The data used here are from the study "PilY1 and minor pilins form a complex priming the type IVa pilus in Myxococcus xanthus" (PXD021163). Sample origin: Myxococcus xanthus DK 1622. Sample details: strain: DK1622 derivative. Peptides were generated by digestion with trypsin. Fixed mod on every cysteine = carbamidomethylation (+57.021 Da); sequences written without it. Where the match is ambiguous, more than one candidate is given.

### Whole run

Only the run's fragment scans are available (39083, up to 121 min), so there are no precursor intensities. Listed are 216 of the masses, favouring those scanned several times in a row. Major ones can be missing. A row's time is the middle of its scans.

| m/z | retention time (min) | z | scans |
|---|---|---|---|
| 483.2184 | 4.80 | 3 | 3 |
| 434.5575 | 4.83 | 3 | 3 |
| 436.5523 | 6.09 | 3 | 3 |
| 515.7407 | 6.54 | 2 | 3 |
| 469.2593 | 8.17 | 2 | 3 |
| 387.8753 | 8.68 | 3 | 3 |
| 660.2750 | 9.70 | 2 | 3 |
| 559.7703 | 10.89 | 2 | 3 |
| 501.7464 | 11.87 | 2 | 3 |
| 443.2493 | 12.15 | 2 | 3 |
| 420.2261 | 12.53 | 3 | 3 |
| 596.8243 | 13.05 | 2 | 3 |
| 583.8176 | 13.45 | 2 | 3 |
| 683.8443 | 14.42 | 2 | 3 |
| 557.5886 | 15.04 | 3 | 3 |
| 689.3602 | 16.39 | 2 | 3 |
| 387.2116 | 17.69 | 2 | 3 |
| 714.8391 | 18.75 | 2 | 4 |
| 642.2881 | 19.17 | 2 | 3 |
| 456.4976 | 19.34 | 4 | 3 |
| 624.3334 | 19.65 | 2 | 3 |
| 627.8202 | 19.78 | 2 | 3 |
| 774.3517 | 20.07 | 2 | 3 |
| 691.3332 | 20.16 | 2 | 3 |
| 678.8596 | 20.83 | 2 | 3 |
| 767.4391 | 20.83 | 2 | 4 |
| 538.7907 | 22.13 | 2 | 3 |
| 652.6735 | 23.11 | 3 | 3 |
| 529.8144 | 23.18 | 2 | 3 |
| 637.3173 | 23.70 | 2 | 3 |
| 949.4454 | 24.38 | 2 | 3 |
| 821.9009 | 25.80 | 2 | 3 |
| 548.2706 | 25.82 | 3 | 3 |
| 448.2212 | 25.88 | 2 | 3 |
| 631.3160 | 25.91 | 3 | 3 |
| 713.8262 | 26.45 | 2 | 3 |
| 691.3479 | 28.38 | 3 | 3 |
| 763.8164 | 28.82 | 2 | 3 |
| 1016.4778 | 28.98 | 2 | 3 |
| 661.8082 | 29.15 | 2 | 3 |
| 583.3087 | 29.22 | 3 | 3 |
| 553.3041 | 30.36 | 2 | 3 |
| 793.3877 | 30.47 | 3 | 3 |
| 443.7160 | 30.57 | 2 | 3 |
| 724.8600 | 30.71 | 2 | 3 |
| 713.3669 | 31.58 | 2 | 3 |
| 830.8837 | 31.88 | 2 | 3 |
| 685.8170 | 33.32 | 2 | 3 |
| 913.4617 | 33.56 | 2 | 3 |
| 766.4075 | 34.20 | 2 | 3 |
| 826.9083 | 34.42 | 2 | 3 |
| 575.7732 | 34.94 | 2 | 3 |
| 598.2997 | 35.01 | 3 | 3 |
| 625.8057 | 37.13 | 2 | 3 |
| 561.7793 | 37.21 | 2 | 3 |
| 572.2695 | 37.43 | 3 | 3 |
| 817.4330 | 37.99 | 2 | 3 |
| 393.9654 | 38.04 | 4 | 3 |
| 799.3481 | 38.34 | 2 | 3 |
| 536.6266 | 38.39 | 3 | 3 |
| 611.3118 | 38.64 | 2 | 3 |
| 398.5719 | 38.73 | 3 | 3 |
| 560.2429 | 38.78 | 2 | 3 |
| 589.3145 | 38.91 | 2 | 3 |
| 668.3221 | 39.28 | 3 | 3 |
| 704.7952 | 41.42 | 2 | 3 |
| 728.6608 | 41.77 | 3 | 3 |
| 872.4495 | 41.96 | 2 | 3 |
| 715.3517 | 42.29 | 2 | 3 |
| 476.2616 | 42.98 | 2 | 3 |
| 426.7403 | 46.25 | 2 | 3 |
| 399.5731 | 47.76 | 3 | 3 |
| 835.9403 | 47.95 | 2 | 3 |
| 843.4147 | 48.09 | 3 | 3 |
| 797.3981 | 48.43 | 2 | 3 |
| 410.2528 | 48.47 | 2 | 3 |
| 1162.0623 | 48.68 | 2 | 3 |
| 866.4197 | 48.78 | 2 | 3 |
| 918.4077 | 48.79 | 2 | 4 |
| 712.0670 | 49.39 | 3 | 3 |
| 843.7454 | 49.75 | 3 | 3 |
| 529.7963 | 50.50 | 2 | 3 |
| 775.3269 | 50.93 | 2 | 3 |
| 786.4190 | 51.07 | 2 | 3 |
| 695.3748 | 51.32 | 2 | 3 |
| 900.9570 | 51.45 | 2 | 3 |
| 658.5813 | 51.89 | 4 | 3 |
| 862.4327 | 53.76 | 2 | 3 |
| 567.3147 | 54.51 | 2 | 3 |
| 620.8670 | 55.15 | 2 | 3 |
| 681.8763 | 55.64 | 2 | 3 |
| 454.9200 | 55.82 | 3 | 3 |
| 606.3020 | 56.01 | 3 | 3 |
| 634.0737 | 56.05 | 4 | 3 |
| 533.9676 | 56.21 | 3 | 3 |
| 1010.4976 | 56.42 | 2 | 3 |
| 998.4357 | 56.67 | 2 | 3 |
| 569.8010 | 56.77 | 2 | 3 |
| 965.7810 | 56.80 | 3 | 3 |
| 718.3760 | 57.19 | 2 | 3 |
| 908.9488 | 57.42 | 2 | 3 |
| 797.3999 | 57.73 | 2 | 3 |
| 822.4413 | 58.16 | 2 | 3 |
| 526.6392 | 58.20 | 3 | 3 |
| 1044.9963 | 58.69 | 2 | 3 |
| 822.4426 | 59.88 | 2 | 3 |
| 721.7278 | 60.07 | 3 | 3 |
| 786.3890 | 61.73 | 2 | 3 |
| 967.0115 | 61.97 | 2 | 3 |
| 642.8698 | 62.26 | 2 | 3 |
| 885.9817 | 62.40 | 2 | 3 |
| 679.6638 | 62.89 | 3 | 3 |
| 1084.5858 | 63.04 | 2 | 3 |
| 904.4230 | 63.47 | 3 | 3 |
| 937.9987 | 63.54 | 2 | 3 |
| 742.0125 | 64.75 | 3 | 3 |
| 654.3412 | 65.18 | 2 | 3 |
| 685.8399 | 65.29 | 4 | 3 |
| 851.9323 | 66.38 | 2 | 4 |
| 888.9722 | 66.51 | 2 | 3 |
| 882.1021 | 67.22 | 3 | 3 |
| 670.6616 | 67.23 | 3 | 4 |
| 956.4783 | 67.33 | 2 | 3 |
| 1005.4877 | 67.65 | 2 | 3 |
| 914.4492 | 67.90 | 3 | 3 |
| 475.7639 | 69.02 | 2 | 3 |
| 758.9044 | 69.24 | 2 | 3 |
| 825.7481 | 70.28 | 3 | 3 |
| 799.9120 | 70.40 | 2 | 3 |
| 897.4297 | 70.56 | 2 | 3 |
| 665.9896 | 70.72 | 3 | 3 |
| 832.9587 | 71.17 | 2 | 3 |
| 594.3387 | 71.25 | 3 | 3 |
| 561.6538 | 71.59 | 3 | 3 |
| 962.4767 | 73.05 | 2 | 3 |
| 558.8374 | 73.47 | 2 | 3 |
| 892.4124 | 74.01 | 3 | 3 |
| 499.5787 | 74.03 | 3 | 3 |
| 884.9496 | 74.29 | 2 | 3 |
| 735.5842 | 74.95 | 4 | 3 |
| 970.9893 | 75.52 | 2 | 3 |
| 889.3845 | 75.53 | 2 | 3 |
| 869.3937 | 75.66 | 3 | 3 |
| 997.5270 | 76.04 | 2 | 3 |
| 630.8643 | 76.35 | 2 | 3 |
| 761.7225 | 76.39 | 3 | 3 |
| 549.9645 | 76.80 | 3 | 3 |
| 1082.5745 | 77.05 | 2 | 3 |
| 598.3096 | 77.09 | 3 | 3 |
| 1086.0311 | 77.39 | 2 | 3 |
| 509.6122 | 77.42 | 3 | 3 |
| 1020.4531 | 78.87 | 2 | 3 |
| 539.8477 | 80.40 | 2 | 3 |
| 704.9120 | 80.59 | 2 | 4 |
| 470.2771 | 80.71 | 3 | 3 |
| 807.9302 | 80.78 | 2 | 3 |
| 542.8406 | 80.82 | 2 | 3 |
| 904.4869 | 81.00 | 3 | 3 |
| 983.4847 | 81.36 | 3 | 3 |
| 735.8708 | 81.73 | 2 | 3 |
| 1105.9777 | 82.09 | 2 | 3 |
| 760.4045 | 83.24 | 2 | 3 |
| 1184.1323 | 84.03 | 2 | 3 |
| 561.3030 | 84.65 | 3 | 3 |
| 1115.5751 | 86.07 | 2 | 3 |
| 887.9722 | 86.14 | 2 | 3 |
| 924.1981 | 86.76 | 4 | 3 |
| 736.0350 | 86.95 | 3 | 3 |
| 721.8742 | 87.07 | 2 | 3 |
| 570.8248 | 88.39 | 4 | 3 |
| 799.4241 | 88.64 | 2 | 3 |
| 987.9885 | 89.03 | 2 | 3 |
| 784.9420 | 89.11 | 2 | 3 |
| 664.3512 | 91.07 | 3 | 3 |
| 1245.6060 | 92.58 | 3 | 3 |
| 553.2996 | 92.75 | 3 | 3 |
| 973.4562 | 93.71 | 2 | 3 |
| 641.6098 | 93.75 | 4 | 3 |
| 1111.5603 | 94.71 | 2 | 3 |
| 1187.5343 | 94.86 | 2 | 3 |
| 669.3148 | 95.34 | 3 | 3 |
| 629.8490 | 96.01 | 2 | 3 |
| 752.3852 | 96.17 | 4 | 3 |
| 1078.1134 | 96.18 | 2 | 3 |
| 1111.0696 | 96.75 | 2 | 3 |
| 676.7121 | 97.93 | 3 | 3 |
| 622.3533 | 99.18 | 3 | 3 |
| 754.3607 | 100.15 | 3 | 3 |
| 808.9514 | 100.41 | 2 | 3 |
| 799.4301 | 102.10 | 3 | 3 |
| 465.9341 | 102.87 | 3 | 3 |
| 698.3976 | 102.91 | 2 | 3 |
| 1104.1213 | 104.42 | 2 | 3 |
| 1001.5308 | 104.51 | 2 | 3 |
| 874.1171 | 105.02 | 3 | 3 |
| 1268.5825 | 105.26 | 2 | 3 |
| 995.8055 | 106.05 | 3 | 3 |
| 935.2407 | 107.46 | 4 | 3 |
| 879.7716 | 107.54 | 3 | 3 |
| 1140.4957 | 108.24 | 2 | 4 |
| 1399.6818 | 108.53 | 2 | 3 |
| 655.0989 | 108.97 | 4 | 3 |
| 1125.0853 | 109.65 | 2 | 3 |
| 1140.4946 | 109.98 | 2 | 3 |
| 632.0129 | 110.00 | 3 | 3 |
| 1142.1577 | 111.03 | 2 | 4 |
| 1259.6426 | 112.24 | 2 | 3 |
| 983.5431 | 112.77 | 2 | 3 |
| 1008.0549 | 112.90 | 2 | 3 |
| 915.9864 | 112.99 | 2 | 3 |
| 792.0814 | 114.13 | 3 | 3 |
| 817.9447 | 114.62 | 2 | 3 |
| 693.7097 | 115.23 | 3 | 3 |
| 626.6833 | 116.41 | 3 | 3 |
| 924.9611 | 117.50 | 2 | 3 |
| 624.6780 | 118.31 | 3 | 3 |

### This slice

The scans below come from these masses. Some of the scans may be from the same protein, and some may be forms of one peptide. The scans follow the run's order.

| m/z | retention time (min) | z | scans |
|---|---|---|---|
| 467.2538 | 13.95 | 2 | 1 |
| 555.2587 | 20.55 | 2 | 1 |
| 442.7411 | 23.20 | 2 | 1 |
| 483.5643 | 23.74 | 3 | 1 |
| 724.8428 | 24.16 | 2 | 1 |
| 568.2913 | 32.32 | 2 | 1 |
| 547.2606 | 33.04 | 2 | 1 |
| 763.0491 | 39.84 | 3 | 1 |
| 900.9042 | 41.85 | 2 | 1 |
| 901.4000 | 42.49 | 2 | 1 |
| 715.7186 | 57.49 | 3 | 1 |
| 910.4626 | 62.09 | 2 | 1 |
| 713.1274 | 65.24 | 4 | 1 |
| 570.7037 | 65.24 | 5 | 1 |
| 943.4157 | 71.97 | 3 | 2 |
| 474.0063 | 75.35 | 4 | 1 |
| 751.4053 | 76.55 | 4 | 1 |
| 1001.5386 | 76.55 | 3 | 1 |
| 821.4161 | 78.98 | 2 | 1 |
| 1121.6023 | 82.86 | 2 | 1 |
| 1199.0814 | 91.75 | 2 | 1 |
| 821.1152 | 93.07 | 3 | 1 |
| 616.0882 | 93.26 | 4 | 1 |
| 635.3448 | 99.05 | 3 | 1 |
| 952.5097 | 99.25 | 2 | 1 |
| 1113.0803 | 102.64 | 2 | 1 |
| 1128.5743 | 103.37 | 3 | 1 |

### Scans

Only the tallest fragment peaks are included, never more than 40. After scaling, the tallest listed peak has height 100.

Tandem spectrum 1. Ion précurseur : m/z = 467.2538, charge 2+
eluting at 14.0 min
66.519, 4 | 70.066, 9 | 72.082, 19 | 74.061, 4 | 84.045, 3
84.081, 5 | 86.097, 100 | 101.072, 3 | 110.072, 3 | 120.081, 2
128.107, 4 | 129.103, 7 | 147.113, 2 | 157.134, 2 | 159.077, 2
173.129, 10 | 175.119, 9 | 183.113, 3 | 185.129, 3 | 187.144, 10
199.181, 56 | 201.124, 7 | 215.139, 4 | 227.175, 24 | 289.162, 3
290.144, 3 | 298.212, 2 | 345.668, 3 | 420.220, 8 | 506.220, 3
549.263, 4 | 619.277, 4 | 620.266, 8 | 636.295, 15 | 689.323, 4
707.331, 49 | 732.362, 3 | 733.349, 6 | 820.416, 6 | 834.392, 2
What each peak is: y1 at 175.119 | y4 at 420.220 | y5 at 549.263 | y6 at 636.295 | y7 at 707.331 | y8 at 820.416 | b2 at 227.175 | b3 at 298.212 | y7-H2O at 689.323 | a2 at 199.181 | LA-CO internal at 157.134 | AS internal at 159.077 | LA internal at 185.129 | imm T at 74.061 | imm E-H2O at 84.045 | imm L/I at 86.097
Likeliest peptide: LLASETGSR
P(correct): 99%
Next best: nothing close
From: Biotin carboxylase (accC, Q1D0B9)

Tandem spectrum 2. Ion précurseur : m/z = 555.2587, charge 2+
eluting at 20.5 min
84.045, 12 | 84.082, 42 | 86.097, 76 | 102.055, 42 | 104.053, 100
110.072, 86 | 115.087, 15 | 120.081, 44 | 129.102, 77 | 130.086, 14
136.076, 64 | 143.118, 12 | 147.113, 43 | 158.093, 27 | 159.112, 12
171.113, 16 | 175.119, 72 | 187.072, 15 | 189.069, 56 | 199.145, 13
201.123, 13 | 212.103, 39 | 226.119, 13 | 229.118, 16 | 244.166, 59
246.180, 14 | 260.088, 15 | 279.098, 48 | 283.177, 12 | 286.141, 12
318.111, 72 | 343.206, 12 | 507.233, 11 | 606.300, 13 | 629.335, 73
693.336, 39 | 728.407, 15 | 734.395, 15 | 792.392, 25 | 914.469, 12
What each peak is: y1 at 175.119 | y4 at 507.233 | y5 at 606.300 | y6 at 693.336 | y7 at 792.392 | b2 at 189.069 | b3 at 318.111 | y1-NH3 at 158.093 | y6-CH4SO at 629.335 | y7-CH4SO at 728.407 | y9-CH4SO at 914.469 | GEV internal at 286.141 | imm E-H2O at 84.045 | imm E at 102.055 | imm M at 104.053
Likeliest peptide: MGEVSVNAM[Oxidation]R
P(correct): 99%
Next best: nothing close
From: Biotin carboxylase (accC, Q1D0B9)

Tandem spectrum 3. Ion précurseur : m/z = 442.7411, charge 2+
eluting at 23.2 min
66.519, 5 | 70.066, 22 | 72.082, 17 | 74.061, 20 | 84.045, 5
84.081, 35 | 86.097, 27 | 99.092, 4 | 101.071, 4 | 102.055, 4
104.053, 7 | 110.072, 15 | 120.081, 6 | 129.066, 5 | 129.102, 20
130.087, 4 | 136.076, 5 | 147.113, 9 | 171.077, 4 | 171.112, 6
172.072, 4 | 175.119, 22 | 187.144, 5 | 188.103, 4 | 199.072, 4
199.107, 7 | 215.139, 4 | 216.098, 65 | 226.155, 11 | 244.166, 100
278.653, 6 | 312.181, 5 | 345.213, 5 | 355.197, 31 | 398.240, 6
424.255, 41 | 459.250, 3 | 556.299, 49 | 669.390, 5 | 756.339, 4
What each peak is: y1 at 175.119 | y2 at 312.181 | y3 at 459.250 | y4 at 556.299 | y4²⁺ at 278.653 | y5 at 669.390 | b2 at 216.098 | b2-NH3 at 199.072 | a1 at 74.061 | a2 at 188.103 | imm P at 70.066 | imm L/I at 86.097 | imm H at 110.072 | imm F at 120.081
Likeliest peptide: TNIPFHR
P(correct): 99%
Next best: nothing close
From: Biotin carboxylase (accC, Q1D0B9)

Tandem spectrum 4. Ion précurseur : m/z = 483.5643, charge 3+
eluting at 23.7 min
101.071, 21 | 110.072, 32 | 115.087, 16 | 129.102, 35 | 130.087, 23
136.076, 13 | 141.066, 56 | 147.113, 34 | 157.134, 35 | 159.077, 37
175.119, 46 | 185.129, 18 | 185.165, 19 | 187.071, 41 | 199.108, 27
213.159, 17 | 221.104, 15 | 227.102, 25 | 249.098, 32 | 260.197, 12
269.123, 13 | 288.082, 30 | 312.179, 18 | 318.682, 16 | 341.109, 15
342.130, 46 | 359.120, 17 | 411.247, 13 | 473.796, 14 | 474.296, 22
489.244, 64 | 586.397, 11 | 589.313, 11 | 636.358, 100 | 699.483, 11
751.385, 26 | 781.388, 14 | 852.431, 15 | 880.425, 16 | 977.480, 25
What each peak is: y1 at 175.119 | y2 at 312.179 | y3 at 411.247 | y5 at 636.358 | y5²⁺ at 318.682 | y6 at 751.385 | y7 at 880.425 | y8 at 977.480 | y8²⁺ at 489.244 | b2 at 187.071 | b4 at 359.120 | b4-H2O at 341.109 | a2 at 159.077 | PE-CO internal at 199.108 | PE internal at 227.102 | N[Deamidated]GD internal at 288.082 | PED internal at 342.130 | imm Q at 101.071 | imm H at 110.072
Likeliest peptide: AN[Deamidated]GDLPEDPQVHR
P(correct): 98%
Next best: nothing close
From: Acyl-CoA thioesterase 2 (tesB, Q1D5R3)

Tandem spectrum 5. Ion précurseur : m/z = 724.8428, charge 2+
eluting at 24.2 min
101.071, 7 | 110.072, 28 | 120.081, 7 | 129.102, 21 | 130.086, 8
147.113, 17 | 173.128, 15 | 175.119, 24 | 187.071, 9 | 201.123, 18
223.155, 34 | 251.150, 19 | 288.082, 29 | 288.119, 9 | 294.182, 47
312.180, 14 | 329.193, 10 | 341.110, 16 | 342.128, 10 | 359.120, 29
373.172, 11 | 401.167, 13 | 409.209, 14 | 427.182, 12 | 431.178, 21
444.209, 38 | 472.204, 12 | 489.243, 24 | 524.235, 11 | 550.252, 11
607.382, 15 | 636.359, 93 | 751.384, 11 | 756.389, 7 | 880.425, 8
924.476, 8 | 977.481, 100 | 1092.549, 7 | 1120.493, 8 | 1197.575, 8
Same neutral mass as scan 4, at another charge and at about the same time. Shared peaks include that scan's b4, y1, y2, y5, y6, y7, y8 and y8²⁺.
What each peak is: y1 at 175.119 | y2 at 312.180 | y5 at 636.359 | y6 at 751.384 | y7 at 880.425 | y8 at 977.481 | y8²⁺ at 489.243 | b2 at 187.071 | b4 at 359.120 | b5 at 472.204 | b4-H2O at 341.110 | a5 at 444.209 | N[Deamidated]GD internal at 288.082 | PED internal at 342.128 | N[Deamidated]GDL internal at 401.167 | imm Q at 101.071 | imm H at 110.072
Likeliest peptide: AN[Deamidated]GDLPEDPQVHR
P(correct): 98%
Next best: nothing close
From: Acyl-CoA thioesterase 2 (tesB, Q1D5R3)

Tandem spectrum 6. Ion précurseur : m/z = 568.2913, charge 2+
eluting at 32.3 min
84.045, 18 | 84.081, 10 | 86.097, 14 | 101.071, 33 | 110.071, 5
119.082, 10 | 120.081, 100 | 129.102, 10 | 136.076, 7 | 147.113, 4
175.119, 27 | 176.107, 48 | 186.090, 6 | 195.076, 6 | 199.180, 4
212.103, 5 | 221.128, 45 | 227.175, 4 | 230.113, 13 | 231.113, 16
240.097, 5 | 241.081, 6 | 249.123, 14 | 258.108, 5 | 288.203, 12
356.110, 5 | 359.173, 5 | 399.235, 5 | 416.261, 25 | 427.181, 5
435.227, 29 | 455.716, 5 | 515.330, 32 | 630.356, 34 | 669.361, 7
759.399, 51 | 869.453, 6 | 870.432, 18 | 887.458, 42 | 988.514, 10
What each peak is: y1 at 175.119 | y2 at 288.203 | y3 at 416.261 | y4 at 515.330 | y5 at 630.356 | y6 at 759.399 | y7 at 887.458 | y8 at 988.514 | b2 at 249.123 | y3-NH3 at 399.235 | y7-H2O at 869.453 | y7-NH3 at 870.432 | y7-H2O²⁺ at 435.227 | b2-H2O at 231.113 | b3-H2O at 359.173 | a2 at 221.128 | TQ-H2O internal at 212.103 | TQ internal at 230.113 | QE-H2O internal at 240.097 | QE internal at 258.108 | imm E-H2O at 84.045 | imm L/I at 86.097 | imm Q at 101.071 | imm F at 120.081
Likeliest peptide: FTQEDVQIR
P(correct): 99%
Next best: nothing close
From: Biotin carboxylase (accC, Q1D0B9)

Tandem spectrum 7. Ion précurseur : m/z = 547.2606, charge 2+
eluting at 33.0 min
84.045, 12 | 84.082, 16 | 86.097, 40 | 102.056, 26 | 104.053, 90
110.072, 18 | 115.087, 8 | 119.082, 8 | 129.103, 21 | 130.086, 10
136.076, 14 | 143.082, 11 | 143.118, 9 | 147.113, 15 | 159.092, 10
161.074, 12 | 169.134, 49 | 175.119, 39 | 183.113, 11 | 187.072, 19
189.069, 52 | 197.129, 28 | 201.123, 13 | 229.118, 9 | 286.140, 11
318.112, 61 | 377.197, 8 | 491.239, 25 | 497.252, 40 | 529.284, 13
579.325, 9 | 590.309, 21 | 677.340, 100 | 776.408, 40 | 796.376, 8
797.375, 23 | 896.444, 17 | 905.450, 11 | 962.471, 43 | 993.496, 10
Relative to scan 2, the neutral mass is about 16.00 Da lighter. Recurring here: that scan's b2, b3 and y1. Moved by the same mass: that scan's y4 to 491.239, y5 to 590.309, y6 to 677.340, y7 to 776.408.
What each peak is: y1 at 175.119 | y3 at 377.197 | y4 at 491.239 | y5 at 590.309 | y6 at 677.340 | y7 at 776.408 | y8 at 905.450 | y9 at 962.471 | b2 at 189.069 | b3 at 318.112 | a2 at 161.074 | GE internal at 187.072 | EV-CO internal at 201.123 | EV internal at 229.118 | GEV internal at 286.140 | imm E-H2O at 84.045 | imm E at 102.056 | imm M at 104.053
Likeliest peptide: MGEVSVNAMR
P(correct): 99%
Next best: nothing close
From: Biotin carboxylase (accC, Q1D0B9)

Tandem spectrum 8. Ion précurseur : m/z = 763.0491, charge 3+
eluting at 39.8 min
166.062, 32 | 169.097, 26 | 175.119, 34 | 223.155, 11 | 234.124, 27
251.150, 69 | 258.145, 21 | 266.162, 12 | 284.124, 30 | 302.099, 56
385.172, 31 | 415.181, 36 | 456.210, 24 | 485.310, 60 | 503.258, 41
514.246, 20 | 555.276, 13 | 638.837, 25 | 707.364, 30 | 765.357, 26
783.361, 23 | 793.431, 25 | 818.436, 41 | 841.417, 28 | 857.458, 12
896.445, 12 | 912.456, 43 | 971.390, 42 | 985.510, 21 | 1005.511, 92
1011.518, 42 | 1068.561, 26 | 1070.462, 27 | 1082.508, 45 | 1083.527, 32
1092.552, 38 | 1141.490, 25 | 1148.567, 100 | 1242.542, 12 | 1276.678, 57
What each peak is: y4 at 485.310 | y7 at 793.431 | y9 at 1005.511 | y9²⁺ at 503.258 | y10 at 1092.552 | b8 at 783.361 | b9 at 896.445 | b11 at 1082.508 | y2-NH3 at 258.145 | b8-H2O at 765.357
Likeliest peptide: AEGHSVTTIEGLSPDGNHPLQK
P(correct): 90%
Next best: nothing close
From: (2Fe-2S)-binding protein (BHS09_23925, A0AAE6G7Q8)

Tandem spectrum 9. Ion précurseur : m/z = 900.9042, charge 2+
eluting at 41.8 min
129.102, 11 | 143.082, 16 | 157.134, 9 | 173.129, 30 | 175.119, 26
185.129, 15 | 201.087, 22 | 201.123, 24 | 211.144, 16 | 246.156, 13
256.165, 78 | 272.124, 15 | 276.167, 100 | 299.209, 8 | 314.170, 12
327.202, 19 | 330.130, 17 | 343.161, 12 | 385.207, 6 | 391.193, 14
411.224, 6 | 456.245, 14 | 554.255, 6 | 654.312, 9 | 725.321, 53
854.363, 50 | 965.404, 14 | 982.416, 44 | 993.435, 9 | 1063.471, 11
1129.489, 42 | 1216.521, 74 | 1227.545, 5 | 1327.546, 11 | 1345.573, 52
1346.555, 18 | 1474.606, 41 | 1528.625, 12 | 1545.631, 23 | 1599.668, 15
What each peak is: y1 at 175.119 | y2 at 276.167 | y3 at 391.193 | y4 at 554.255 | y6 at 725.321 | y7 at 854.363 | y8 at 982.416 | y9 at 1129.489 | y10 at 1216.521 | y11 at 1345.573 | y12 at 1474.606 | y13 at 1545.631 | b2 at 143.082 | b3 at 256.165 | b4 at 327.202 | b5 at 456.245 | y8-NH3 at 965.404 | y11-H2O at 1327.546 | y13-NH3 at 1528.625 | b7-H2O at 654.312 | a4 at 299.209 | AL-CO internal at 157.134 | AL internal at 185.129 | AE internal at 201.087 | LAE internal at 314.170 | AEE internal at 330.130 | ALAE internal at 385.207
Likeliest peptide: AALAEESFQEGNYDTR
P(correct): 99%
Next best: nothing close
From: Biotin carboxylase (accC, Q1D0B9)

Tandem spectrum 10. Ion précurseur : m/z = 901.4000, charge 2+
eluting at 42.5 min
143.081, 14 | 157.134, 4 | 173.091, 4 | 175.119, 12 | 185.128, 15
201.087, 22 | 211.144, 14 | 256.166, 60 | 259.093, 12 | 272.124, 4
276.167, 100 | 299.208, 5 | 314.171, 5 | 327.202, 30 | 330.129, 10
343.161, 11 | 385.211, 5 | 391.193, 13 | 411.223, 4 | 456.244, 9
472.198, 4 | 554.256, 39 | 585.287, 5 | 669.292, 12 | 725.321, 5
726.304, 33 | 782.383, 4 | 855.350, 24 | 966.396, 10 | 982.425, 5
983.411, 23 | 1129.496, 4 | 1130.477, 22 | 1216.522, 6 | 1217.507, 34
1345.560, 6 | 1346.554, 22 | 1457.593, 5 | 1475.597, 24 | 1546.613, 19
Relative to scan 9, the neutral mass is about 0.99 Da heavier. Shared peaks include scan 9's b2, b3, b4, b5, y1, y2, y3 and y4. Shifted by that mass: scan 9's y6 to 726.304, y7 to 855.350, y8 to 983.411, y9 to 1130.477, y10 to 1217.507.
What each peak is: y1 at 175.119 | y2 at 276.167 | y3 at 391.193 | y4 at 554.256 | y5 at 669.292 | y6 at 726.304 | y7 at 855.350 | y8 at 983.411 | y9 at 1130.477 | y10 at 1217.507 | y11 at 1346.554 | y12 at 1475.597 | y13 at 1546.613 | b2 at 143.081 | b3 at 256.166 | b4 at 327.202 | b5 at 456.244 | b6 at 585.287 | y12-H2O at 1457.593 | a4 at 299.208 | AL-CO internal at 157.134 | AE-CO internal at 173.091 | AL internal at 185.128 | AE internal at 201.087 | EE internal at 259.093 | LAE internal at 314.171 | AEE internal at 330.129 | ALAE internal at 385.211
Likeliest peptide: AALAEESFQEGN[Deamidated]YDTR
P(correct): 99%
Next best: nothing close
From: Biotin carboxylase (accC, Q1D0B9)

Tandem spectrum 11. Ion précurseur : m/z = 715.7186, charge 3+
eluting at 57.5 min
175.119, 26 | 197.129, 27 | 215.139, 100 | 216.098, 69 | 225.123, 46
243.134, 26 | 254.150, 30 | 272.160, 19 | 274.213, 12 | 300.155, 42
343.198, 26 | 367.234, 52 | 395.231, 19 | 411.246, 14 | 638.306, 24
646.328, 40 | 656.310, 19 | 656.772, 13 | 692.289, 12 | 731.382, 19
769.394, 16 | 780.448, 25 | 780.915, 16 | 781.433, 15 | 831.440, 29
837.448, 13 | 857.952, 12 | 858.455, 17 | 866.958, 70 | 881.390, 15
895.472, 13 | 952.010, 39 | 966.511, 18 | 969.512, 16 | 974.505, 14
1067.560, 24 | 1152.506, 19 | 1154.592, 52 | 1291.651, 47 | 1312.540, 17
What each peak is: y1 at 175.119 | y3 at 411.246 | y7 at 780.448 | y8 at 895.472 | y9 at 966.511 | y10 at 1067.560 | y11 at 1154.592 | y12 at 1291.651 | y12²⁺ at 646.328 | y14²⁺ at 731.382 | y15²⁺ at 780.915 | y16²⁺ at 831.440 | y17²⁺ at 866.958 | y19²⁺ at 952.010 | b2 at 243.134 | b3 at 300.155 | y17-H2O²⁺ at 857.952 | b2-H2O at 225.123 | b4-H2O at 395.231 | a2 at 215.139 | a3 at 272.160 | GIAT internal at 343.198 | y17-H2O²⁺ iso1 at 858.455
Likeliest peptide: ELGIATVAVHSTADANALHVR
P(correct): 99%
Next best: nothing close
From: Biotin carboxylase (accC, Q1D0B9)
Another precursor seems to contribute: TNIEGVFACGDVQDHYYR (3+, m/z 715.32): b2 at 216.098 | y4 at 638.306 | y6 at 881.390 | y9 at 1152.506 | y10 at 1312.540

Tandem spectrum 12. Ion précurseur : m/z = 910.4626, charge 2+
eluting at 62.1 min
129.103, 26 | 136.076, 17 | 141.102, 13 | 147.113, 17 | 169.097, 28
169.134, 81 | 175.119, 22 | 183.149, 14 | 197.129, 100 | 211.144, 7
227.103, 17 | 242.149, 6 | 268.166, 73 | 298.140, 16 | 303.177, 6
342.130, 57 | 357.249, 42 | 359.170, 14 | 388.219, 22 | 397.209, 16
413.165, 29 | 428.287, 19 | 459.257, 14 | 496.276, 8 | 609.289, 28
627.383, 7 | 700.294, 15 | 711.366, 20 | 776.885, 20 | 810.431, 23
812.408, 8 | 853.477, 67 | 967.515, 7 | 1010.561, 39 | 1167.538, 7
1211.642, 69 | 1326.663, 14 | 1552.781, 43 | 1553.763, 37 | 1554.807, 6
What each peak is: y1 at 147.113 | y3 at 357.249 | y4 at 428.287 | y6 at 627.383 | y8 at 853.477 | y9 at 967.515 | y11 at 1211.642 | y12 at 1326.663 | y14²⁺ at 776.885 | y15²⁺ at 812.408 | b2 at 197.129 | b3 at 268.166 | b6 at 609.289 | y1-H2O at 129.103 | a2 at 169.134 | AP-CO internal at 141.102 | AP internal at 169.097 | PI-CO internal at 183.149 | PI internal at 211.144 | PE internal at 227.103 | APE internal at 298.140 | PED internal at 342.130 | PFN internal at 359.170 | VAPE internal at 397.209 | APED internal at 413.165 | PEDPFN internal at 700.294
Likeliest peptide: PVAPEDPFNPEAQAPIK
P(correct): 99%
Next best: nothing close
From: Acyl-CoA thioesterase 2 (tesB, Q1D5R3)

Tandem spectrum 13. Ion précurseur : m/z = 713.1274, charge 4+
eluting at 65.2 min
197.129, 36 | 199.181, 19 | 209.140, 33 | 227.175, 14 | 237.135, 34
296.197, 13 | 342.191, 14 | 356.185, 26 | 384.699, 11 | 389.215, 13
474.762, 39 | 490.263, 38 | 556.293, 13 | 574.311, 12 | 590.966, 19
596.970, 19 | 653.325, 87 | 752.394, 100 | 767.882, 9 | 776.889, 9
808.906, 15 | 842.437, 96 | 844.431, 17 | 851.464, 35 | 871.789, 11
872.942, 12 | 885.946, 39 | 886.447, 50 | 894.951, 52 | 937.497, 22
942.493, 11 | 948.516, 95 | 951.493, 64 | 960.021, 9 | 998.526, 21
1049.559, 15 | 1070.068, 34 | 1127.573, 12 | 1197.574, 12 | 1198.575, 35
What each peak is: y3 at 389.215 | y4 at 490.263 | y5 at 653.325 | y6 at 752.394 | y7 at 851.464 | y8 at 948.516 | y8²⁺ at 474.762 | y17²⁺ at 960.021 | y19²⁺ at 1070.068 | y23³⁺ at 871.789 | b2 at 237.135 | b5 at 574.311 | b6²⁺ at 356.185 | b7²⁺ at 384.699 | b14²⁺ at 808.906 | b15²⁺ at 844.431 | b16²⁺ at 894.951 | b16³⁺ at 596.970 | b17²⁺ at 951.493 | b19²⁺ at 1049.559 | b16-H2O²⁺ at 885.946 | b17-H2O²⁺ at 942.493 | a2 at 209.140 | PV internal at 197.129 | PVV internal at 296.197 | b16-H2O²⁺ iso1 at 886.447
Likeliest peptide: HVHSLHGYFLRPGDATLPVVYTVDR
P(correct): 99%
Next best: nothing close
From: Acyl-CoA thioesterase 2 (tesB, Q1D5R3)

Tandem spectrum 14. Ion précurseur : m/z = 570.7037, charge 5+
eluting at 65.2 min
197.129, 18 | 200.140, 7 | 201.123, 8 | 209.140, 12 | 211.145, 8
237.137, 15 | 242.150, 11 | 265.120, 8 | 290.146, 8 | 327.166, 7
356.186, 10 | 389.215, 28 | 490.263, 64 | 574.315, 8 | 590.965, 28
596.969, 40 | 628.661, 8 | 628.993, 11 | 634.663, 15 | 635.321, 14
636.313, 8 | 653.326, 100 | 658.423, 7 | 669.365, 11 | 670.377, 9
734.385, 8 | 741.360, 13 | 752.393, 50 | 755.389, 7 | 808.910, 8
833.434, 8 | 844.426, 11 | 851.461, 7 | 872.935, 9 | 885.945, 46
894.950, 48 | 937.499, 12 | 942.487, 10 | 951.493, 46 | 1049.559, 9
The same neutral mass as scan 13, in a different charge state and at about the same time. Shared peaks include scan 13's b16³⁺, b17²⁺, b19²⁺, y3, y4, y5, y6 and y7.
What each peak is: y2 at 290.146 | y3 at 389.215 | y4 at 490.263 | y5 at 653.326 | y5²⁺ at 327.166 | y6 at 752.393 | y7 at 851.461 | b2 at 237.137 | b5 at 574.315 | b6²⁺ at 356.186 | b14²⁺ at 808.910 | b15²⁺ at 844.426 | b16²⁺ at 894.950 | b16³⁺ at 596.969 | b17²⁺ at 951.493 | b17³⁺ at 634.663 | b19²⁺ at 1049.559 | y5-H2O at 635.321 | y6-H2O at 734.385 | b16-H2O²⁺ at 885.945 | b17-H2O²⁺ at 942.487 | a2 at 209.140 | PV internal at 197.129 | SL internal at 201.123 | LP internal at 211.145 | YT internal at 265.120
Likeliest peptide: HVHSLHGYFLRPGDATLPVVYTVDR
P(correct): 99%
Next best: nothing close
From: Acyl-CoA thioesterase 2 (tesB, Q1D5R3)

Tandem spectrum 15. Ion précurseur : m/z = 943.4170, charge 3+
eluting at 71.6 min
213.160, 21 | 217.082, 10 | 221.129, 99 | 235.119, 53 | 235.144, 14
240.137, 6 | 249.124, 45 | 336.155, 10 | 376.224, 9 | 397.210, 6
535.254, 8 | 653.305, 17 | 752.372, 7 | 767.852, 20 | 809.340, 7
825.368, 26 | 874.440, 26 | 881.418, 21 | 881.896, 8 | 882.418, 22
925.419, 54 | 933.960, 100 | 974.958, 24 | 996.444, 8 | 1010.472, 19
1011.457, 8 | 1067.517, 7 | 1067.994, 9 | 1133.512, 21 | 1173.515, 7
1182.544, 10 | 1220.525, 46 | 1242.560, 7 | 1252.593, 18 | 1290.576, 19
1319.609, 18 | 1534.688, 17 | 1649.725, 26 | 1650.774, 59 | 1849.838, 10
What each peak is: y6 at 809.340 | b9 at 882.418 | b19²⁺ at 1010.472 | y21-H2O²⁺ at 1220.525 | b10-H2O at 1011.457
Likeliest peptide: ADAIHPGYGFLSENAEFAEVCENCK
P(correct): 60%
Next best: nothing close
From: Biotin carboxylase (accC, Q1D0B9), if the peptide is right

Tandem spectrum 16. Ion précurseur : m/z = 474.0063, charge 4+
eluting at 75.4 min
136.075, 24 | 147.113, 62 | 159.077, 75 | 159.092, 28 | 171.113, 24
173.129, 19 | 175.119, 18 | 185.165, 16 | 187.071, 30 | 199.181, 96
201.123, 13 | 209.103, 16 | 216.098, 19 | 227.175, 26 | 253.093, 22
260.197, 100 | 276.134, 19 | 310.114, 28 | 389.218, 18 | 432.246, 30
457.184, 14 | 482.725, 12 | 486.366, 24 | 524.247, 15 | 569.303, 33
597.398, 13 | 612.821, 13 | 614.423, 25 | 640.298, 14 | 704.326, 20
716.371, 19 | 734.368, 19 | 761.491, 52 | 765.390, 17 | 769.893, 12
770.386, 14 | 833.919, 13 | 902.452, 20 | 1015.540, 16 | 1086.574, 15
What each peak is: y1 at 147.113 | y2 at 260.197 | y4 at 432.246 | y5 at 569.303 | y6 at 716.371 | y7 at 902.452 | y8 at 1015.540 | y9 at 1086.574 | y13²⁺ at 769.893 | y15²⁺ at 833.919 | b2 at 227.175 | a2 at 199.181 | AS internal at 159.077 | LG internal at 171.113 | SL-CO internal at 173.129 | SL internal at 201.123 | HA internal at 209.103 | GAS internal at 216.098 | DH internal at 253.093 | HGD internal at 310.114 | FHGD internal at 457.184 | imm W at 159.092
Likeliest peptide: ILGASLDHALWFHGDLK
P(correct): 99%
Next best: nothing close
From: Acyl-CoA thioesterase 2 (tesB, Q1D5R3)

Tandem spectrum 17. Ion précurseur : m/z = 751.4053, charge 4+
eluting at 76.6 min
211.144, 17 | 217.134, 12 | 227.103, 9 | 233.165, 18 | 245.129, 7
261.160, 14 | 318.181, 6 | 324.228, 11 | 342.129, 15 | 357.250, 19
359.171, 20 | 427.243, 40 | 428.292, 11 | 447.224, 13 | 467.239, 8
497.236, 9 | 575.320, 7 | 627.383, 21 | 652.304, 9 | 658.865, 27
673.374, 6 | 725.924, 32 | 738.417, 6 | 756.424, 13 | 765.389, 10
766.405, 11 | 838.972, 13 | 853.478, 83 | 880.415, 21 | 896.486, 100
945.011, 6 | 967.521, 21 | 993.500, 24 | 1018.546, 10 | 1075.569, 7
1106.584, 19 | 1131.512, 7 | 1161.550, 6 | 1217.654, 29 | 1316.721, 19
Relative to scan 12, the neutral mass is about 1182.68 Da heavier. The peaks in common include scan 12's y3, y6, y8 and y9.
What each peak is: y3 at 357.250 | y6 at 627.383 | y7 at 756.424 | y8 at 853.478 | y8²⁺ at 427.243 | y9 at 967.521 | b2 at 261.160 | b3 at 318.181 | b4 at 447.224 | b5 at 575.320 | b13²⁺ at 725.924 | b15²⁺ at 838.972 | b16²⁺ at 896.486 | b17²⁺ at 945.011 | b18²⁺ at 1018.546 | b19²⁺ at 1075.569 | y7-H2O at 738.417 | a2 at 233.165 | PI internal at 211.144 | PF-CO internal at 217.134 | PE internal at 227.103 | PF internal at 245.129 | PED internal at 342.129 | PFN internal at 359.171 | PEAQA internal at 497.236
Likeliest peptide: FLGEKPIEIRPVAPEDPFNPEAQAPIK
P(correct): 99%
Next best: nothing close
From: Acyl-CoA thioesterase 2 (tesB, Q1D5R3)

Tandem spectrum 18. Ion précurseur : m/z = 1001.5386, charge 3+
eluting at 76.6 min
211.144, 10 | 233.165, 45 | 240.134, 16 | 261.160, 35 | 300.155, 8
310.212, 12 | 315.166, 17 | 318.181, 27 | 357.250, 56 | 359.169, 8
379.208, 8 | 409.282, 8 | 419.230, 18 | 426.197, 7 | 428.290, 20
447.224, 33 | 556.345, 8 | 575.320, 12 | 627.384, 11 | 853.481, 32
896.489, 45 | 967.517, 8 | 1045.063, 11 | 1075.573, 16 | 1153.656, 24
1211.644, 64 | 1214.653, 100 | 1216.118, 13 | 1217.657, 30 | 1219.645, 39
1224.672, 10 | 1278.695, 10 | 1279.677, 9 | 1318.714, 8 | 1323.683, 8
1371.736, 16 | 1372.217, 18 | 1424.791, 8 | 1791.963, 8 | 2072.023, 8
Same neutral mass as scan 17, at another charge and at about the same time. The peaks in common include that scan's b4, b5, b16²⁺, b19²⁺, y3, y6, y8 and y9.
What each peak is: y3 at 357.250 | y4 at 428.290 | y5 at 556.345 | y6 at 627.384 | y8 at 853.481 | y9 at 967.517 | y11 at 1211.644 | y19²⁺ at 1045.063 | y22²⁺ at 1214.653 | y23²⁺ at 1278.695 | y25²⁺ at 1371.736 | b2 at 261.160 | b3 at 318.181 | b4 at 447.224 | b5 at 575.320 | b16 at 1791.963 | b16²⁺ at 896.489 | b19²⁺ at 1075.573 | b24²⁺ at 1323.683 | b25²⁺ at 1372.217 | a2 at 233.165 | a4 at 419.230 | PI internal at 211.144 | LGE internal at 300.155 | GEK internal at 315.166 | PFN internal at 359.169 | PEAQ internal at 426.197
Likeliest peptide: FLGEKPIEIRPVAPEDPFNPEAQAPIK
P(correct): 99%
Next best: nothing close
From: Acyl-CoA thioesterase 2 (tesB, Q1D5R3)

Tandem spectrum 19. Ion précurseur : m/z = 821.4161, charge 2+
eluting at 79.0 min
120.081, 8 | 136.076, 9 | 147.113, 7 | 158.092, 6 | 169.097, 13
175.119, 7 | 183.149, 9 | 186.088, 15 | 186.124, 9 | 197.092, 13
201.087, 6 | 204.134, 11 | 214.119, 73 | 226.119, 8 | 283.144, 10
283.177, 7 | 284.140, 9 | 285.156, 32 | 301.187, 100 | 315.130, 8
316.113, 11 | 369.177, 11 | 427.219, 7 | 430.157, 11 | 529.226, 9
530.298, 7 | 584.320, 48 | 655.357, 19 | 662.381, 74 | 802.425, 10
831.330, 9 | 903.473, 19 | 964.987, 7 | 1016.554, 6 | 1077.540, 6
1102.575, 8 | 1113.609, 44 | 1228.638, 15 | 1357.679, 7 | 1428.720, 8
What each peak is: y1 at 147.113 | y2 at 204.134 | y3 at 301.187 | y5 at 584.320 | y6 at 655.357 | y7 at 802.425 | y8 at 903.473 | y9 at 1016.554 | y10 at 1113.609 | y11 at 1228.638 | y12 at 1357.679 | y13 at 1428.720 | b2 at 214.119 | b3 at 285.156 | b5 at 529.226 | y3-H2O at 283.177 | b2-NH3 at 197.092 | a2 at 186.124 | NA-CO internal at 158.092 | AP internal at 169.097 | NA internal at 186.088 | AE internal at 201.087 | PW internal at 284.140 | NAE internal at 315.130 | AED internal at 316.113 | DPIT internal at 427.219 | NAED internal at 430.157 | PITFA internal at 530.298 | imm F at 120.081
Likeliest peptide: VNAEDPITFAPWPGK
P(correct): 99%
Next best: nothing close
From: Biotin carboxylase (accC, Q1D0B9)

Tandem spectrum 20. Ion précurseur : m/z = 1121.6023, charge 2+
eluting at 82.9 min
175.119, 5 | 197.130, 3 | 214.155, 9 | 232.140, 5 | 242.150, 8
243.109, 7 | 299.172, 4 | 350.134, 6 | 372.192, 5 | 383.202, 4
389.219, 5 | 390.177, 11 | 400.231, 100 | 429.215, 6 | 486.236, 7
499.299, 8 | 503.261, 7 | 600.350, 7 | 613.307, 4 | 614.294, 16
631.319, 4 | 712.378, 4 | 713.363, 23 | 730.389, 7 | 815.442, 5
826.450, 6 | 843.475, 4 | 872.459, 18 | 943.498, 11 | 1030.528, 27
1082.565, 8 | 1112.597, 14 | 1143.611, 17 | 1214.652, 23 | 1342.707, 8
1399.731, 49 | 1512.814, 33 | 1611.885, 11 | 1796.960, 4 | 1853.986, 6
What each peak is: y1 at 175.119 | y2 at 232.140 | y4 at 400.231 | y5 at 499.299 | y6 at 600.350 | y8 at 815.442 | y9 at 872.459 | y10 at 943.498 | y11 at 1030.528 | y12 at 1143.611 | y13 at 1214.652 | y14 at 1342.707 | y15 at 1399.731 | y16 at 1512.814 | y17 at 1611.885 | y19 at 1796.960 | y20 at 1853.986 | b2 at 242.150 | b3 at 389.219 | b5 at 503.261 | b6 at 631.319 | b7 at 730.389 | b8 at 843.475 | y4-NH3 at 383.202 | b3-NH3 at 372.192 | b4-NH3 at 429.215 | b5-NH3 at 486.236 | b6-H2O at 613.307 | b6-NH3 at 614.294 | b7-H2O at 712.378 | b7-NH3 at 713.363 | b8-NH3 at 826.450 | b11-NH3 at 1082.565 | a2 at 214.155 | parent-H2O²⁺ at 1112.597 | VP internal at 197.130 | GGQ internal at 243.109 | LGQ internal at 299.172 | FGGQ internal at 390.177
Likeliest peptide: QLFGGQVLGQALSAGSQTVPAGR
P(correct): 99%
Next best: nothing close
From: Acyl-CoA thioesterase 2 (tesB, Q1D5R3)

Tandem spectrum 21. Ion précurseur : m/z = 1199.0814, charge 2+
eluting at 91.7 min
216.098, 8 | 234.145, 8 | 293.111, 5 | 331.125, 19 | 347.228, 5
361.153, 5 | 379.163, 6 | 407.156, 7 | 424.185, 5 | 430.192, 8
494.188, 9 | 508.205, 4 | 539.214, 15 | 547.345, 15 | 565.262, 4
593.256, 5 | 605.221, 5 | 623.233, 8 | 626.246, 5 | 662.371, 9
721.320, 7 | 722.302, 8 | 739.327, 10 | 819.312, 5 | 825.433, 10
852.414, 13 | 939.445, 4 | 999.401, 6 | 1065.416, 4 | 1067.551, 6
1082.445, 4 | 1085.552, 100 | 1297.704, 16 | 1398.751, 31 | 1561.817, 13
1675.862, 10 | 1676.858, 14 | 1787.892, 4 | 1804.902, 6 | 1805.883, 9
What each peak is: y2 at 234.145 | y3 at 347.228 | y5 at 547.345 | y6 at 662.371 | y7 at 825.433 | y9 at 1085.552 | y11 at 1297.704 | y12 at 1398.751 | y13 at 1561.817 | y14 at 1675.862 | y15 at 1804.902 | b5 at 430.192 | b6 at 593.256 | b7 at 722.302 | b9 at 999.401 | b8-NH3 at 819.312 | b10-H2O at 1082.445 | a6 at 565.262 | SGA internal at 216.098 | YE internal at 293.111 | DSGA internal at 331.125 | NYT-H2O internal at 361.153 | NYT internal at 379.163 | YEN internal at 407.156 | PYY internal at 424.185 | ENYT internal at 508.205 | PYYD internal at 539.214 | PYYDS internal at 626.246 | PYYDSL internal at 739.327 | y14 iso1 at 1676.858
Likeliest peptide: VDSGAYENYTVLPYYDSLLSK
P(correct): 99%
Next best: nothing close
From: Biotin carboxylase (accC, Q1D0B9)

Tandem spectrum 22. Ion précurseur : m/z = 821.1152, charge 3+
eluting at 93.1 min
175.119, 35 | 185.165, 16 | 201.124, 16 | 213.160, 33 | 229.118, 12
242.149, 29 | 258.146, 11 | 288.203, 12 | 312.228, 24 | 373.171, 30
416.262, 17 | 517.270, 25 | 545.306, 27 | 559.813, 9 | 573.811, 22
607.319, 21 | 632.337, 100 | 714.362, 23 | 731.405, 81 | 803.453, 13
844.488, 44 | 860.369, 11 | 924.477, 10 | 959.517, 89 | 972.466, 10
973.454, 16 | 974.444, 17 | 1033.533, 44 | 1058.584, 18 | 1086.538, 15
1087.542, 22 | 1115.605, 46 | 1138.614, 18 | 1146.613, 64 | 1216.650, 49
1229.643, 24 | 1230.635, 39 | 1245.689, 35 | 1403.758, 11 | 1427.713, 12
What each peak is: y1 at 175.119 | y2 at 288.203 | y3 at 416.262 | y4 at 545.306 | y5 at 632.337 | y6 at 731.405 | y7 at 844.488 | y8 at 959.517 | y9 at 1058.584 | y10 at 1115.605 | y11 at 1216.650 | b2 at 242.149 | b5 at 607.319 | b9 at 1033.533 | b9²⁺ at 517.270 | b10 at 1146.613 | b10²⁺ at 573.811 | b11 at 1245.689 | b13 at 1403.758 | LV-CO internal at 185.165 | VT internal at 201.124 | LV internal at 213.160 | VE internal at 229.118 | VTG internal at 258.146 | TGVD internal at 373.171
Likeliest peptide: IQVEHPVTELVTGVDLVSEQIR
P(correct): 99%
Next best: nothing close
From: Biotin carboxylase (accC, Q1D0B9)

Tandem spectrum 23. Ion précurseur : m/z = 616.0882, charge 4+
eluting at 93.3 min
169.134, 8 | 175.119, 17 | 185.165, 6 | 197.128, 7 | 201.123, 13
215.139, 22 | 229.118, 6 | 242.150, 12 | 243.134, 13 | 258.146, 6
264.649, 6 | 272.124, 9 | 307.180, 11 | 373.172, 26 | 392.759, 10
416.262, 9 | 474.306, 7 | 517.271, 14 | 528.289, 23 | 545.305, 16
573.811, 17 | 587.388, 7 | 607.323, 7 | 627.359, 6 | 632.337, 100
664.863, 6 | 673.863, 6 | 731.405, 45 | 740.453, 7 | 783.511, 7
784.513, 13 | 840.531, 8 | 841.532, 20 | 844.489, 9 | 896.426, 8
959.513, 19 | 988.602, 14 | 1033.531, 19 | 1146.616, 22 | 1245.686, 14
The same neutral mass as scan 22, in a different charge state and at about the same time. Recurring here: that scan's b11, y1, y3, y4, y5, y6, y7 and y8.
What each peak is: y1 at 175.119 | y3 at 416.262 | y4 at 545.305 | y5 at 632.337 | y6 at 731.405 | y7 at 844.489 | y8 at 959.513 | b2 at 242.150 | b5 at 607.323 | b9 at 1033.531 | b9²⁺ at 517.271 | b10 at 1146.616 | b10²⁺ at 573.811 | b11 at 1245.686 | b12²⁺ at 673.863 | b12-H2O²⁺ at 664.863 | PV-CO internal at 169.134 | PV internal at 197.128 | VT internal at 201.123 | VE internal at 229.118 | VTG internal at 258.146 | GVD internal at 272.124 | TGVD internal at 373.172
Likeliest peptide: IQVEHPVTELVTGVDLVSEQIR
P(correct): 99%
Next best: nothing close
From: Biotin carboxylase (accC, Q1D0B9)
Another precursor seems to contribute: ELFGPVLSIVR (2+, m/z 615.37): b2 at 243.134 | y4 at 474.306 | y5 at 587.388 | y7 at 783.511 | y8 at 840.531

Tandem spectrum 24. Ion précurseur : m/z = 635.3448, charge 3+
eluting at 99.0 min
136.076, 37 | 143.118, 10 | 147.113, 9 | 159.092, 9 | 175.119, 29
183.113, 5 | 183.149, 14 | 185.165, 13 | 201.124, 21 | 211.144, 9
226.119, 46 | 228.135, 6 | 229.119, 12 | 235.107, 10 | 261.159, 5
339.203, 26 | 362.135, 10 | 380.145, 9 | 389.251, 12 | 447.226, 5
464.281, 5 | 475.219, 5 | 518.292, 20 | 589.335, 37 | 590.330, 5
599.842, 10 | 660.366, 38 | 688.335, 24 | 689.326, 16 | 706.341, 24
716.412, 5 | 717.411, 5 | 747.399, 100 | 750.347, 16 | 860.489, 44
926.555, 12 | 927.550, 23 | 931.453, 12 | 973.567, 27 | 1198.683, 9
What each peak is: y1 at 175.119 | y3 at 389.251 | y4 at 518.292 | y5 at 589.335 | y6 at 660.366 | y7 at 747.399 | y8 at 860.489 | y9 at 973.567 | y11 at 1198.683 | y11²⁺ at 599.842 | b3 at 380.145 | b6 at 706.341 | b8 at 931.453 | b3-H2O at 362.135 | b4-H2O at 475.219 | b6-H2O at 688.335 | LS-H2O internal at 183.113 | LS internal at 201.124 | PQ internal at 226.119 | LN internal at 228.135 | PQL internal at 339.203 | imm Y at 136.076
Likeliest peptide: ESYLNVPQLLSAAEITR
P(correct): 99%
Next best: nothing close
From: Biotin carboxylase (accC, Q1D0B9)

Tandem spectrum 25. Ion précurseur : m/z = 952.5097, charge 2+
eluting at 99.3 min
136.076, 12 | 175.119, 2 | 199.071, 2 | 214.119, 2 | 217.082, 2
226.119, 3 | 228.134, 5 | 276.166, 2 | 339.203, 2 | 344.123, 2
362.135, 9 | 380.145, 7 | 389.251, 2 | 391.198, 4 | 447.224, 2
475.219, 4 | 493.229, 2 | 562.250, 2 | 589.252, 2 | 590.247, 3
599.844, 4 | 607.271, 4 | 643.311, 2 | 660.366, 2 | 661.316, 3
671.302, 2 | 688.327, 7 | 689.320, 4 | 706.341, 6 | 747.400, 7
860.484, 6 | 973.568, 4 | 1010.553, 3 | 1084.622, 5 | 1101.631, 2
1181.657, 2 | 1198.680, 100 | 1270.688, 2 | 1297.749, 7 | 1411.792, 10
Same neutral mass as scan 24, in a different charge state and at about the same time. The peaks in common include scan 24's y1, y3, y6, y7, y8, y9, y11 and y11²⁺.
What each peak is: y1 at 175.119 | y2 at 276.166 | y3 at 389.251 | y6 at 660.366 | y7 at 747.400 | y8 at 860.484 | y9 at 973.568 | y10 at 1101.631 | y11 at 1198.680 | y11²⁺ at 599.844 | y12 at 1297.749 | y13 at 1411.792 | b2 at 217.082 | b3 at 380.145 | b4 at 493.229 | b5 at 607.271 | b6 at 706.341 | y11-NH3 at 1181.657 | b2-H2O at 199.071 | b3-H2O at 362.135 | b4-H2O at 475.219 | b5-NH3 at 590.247 | b6-H2O at 688.327 | b6-NH3 at 689.320 | NV internal at 214.119 | PQ internal at 226.119 | LN internal at 228.134 | PQL internal at 339.203 | YLN internal at 391.198 | imm Y at 136.076
Likeliest peptide: ESYLNVPQLLSAAEITR
P(correct): 99%
Next best: nothing close
From: Biotin carboxylase (accC, Q1D0B9)

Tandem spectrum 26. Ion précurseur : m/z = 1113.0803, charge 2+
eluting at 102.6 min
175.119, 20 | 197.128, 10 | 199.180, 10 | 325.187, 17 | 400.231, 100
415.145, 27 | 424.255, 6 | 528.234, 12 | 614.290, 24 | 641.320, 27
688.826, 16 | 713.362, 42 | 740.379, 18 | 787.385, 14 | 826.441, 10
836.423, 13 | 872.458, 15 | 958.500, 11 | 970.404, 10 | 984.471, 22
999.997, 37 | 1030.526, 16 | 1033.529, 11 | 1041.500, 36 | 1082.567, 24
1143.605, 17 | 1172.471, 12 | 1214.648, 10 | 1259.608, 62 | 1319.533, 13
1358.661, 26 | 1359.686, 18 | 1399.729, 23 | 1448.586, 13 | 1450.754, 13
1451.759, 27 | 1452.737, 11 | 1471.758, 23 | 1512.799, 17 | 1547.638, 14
Against scan 20, the neutral mass is about 17.04 Da lighter. The peaks in common include that scan's y1, y4, y9, y11, y12, y13, y15 and y16. Shifted by that mass: scan 20's b6 to 614.290, b8 to 826.441.
What each peak is: y1 at 175.119 | y4 at 400.231 | y9 at 872.458 | y11 at 1030.526 | y12 at 1143.605 | y13 at 1214.648 | y15 at 1399.729 | y16 at 1512.799 | b6 at 614.290 | b7 at 713.362 | b8 at 826.441 | b11 at 1082.567 | a2 at 197.128 | VPAG internal at 325.187
Likeliest peptide: [Gln->pyro-Glu]-QLFGGQVLGQALSAGSQTVPAGR
P(correct): 90%
Next best: nothing close
From: Acyl-CoA thioesterase 2 (tesB, Q1D5R3)

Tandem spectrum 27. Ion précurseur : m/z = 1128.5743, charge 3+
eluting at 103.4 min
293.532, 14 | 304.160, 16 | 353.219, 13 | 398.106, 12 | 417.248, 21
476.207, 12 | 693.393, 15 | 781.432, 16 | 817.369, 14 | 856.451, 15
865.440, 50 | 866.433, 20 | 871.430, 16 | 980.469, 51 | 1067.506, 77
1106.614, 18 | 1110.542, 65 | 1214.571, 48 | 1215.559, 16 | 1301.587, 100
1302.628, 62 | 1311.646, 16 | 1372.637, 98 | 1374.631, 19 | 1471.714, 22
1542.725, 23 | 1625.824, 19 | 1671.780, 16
What each peak is: y2 at 304.160 | y3 at 417.248 | y5 at 693.393 | y7 at 865.440 | y8 at 980.469 | y9 at 1067.506 | y10 at 1214.571 | y11 at 1301.587 | y12 at 1372.637 | y13 at 1471.714 | y14 at 1542.725 | y15 at 1671.780 | b11 at 1106.614 | b17²⁺ at 856.451
Likeliest peptide: IVREPGALAQAFSTAQAEAVASFSN[Deamidated]GDLYIER via the M+1 peak
P(correct): 90%
Next best: nothing close
From: Biotin carboxylase (accC, Q1D0B9)

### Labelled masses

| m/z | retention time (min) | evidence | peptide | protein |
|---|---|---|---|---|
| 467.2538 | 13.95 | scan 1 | LLASETGSR | accC |
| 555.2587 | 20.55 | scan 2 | MGEVSVNAM[Oxidation]R | accC |
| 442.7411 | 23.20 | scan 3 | TNIPFHR | accC |
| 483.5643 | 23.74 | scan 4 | AN[Deamidated]GDLPEDPQVHR | tesB |
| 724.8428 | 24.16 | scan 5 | AN[Deamidated]GDLPEDPQVHR | tesB |
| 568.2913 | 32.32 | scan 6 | FTQEDVQIR | accC |
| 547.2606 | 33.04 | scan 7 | MGEVSVNAMR | accC |
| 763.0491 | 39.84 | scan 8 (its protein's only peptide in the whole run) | AEGHSVTTIEGLSPDGNHPLQK | (2Fe-2S)-binding protein (A0AAE6G7Q8) (rests on one peptide) |
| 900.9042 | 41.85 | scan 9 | AALAEESFQEGNYDTR | accC |
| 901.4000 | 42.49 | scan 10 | AALAEESFQEGN[Deamidated]YDTR | accC |
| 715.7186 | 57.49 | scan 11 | ELGIATVAVHSTADANALHVR | accC |
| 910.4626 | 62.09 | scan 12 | PVAPEDPFNPEAQAPIK | tesB |
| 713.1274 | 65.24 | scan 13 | HVHSLHGYFLRPGDATLPVVYTVDR | tesB |
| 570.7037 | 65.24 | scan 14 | HVHSLHGYFLRPGDATLPVVYTVDR | tesB |
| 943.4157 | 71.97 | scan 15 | ADAIHPGYGFLSENAEFAEVCENCK (uncertain) | accC, if the peptide is right |
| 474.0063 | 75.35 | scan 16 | ILGASLDHALWFHGDLK | tesB |
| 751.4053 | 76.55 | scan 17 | FLGEKPIEIRPVAPEDPFNPEAQAPIK | tesB |
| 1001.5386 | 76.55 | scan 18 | FLGEKPIEIRPVAPEDPFNPEAQAPIK | tesB |
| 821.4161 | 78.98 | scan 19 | VNAEDPITFAPWPGK | accC |
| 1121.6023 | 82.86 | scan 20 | QLFGGQVLGQALSAGSQTVPAGR | tesB |
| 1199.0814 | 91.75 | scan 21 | VDSGAYENYTVLPYYDSLLSK | accC |
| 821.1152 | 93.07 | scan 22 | IQVEHPVTELVTGVDLVSEQIR | accC |
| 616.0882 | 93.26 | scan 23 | IQVEHPVTELVTGVDLVSEQIR | accC |
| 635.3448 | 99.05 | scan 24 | ESYLNVPQLLSAAEITR | accC |
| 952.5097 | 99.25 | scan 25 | ESYLNVPQLLSAAEITR | accC |
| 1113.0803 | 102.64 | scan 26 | [Gln->pyro-Glu]-QLFGGQVLGQALSAGSQTVPAGR | tesB |
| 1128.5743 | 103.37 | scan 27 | IVREPGALAQAFSTAQAEAVASFSN[Deamidated]GDLYIER via the M+1 peak | accC |

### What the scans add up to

- Scans 1, 2, 3, 6, 7, 9, 10, 11, 19, 21, 22, 23, 24, 25 and 27: 11 peptides of Biotin carboxylase (accC, Q1D0B9). These scans cover residues 23-43, 58-74, 170-201, 255-264, 293-314, 323-331, 339-353, 367-387, 416-438 and 443-451 of its 461 residues. Scan 15 may belong here too.
- Scans 4, 5, 12, 13, 14, 16, 17, 18, 20 and 26: 6 peptides of Acyl-CoA thioesterase 2 (tesB, Q1D5R3). These scans cover residues 33-80, 152-178, 184-196 and 224-240 of its 289 residues.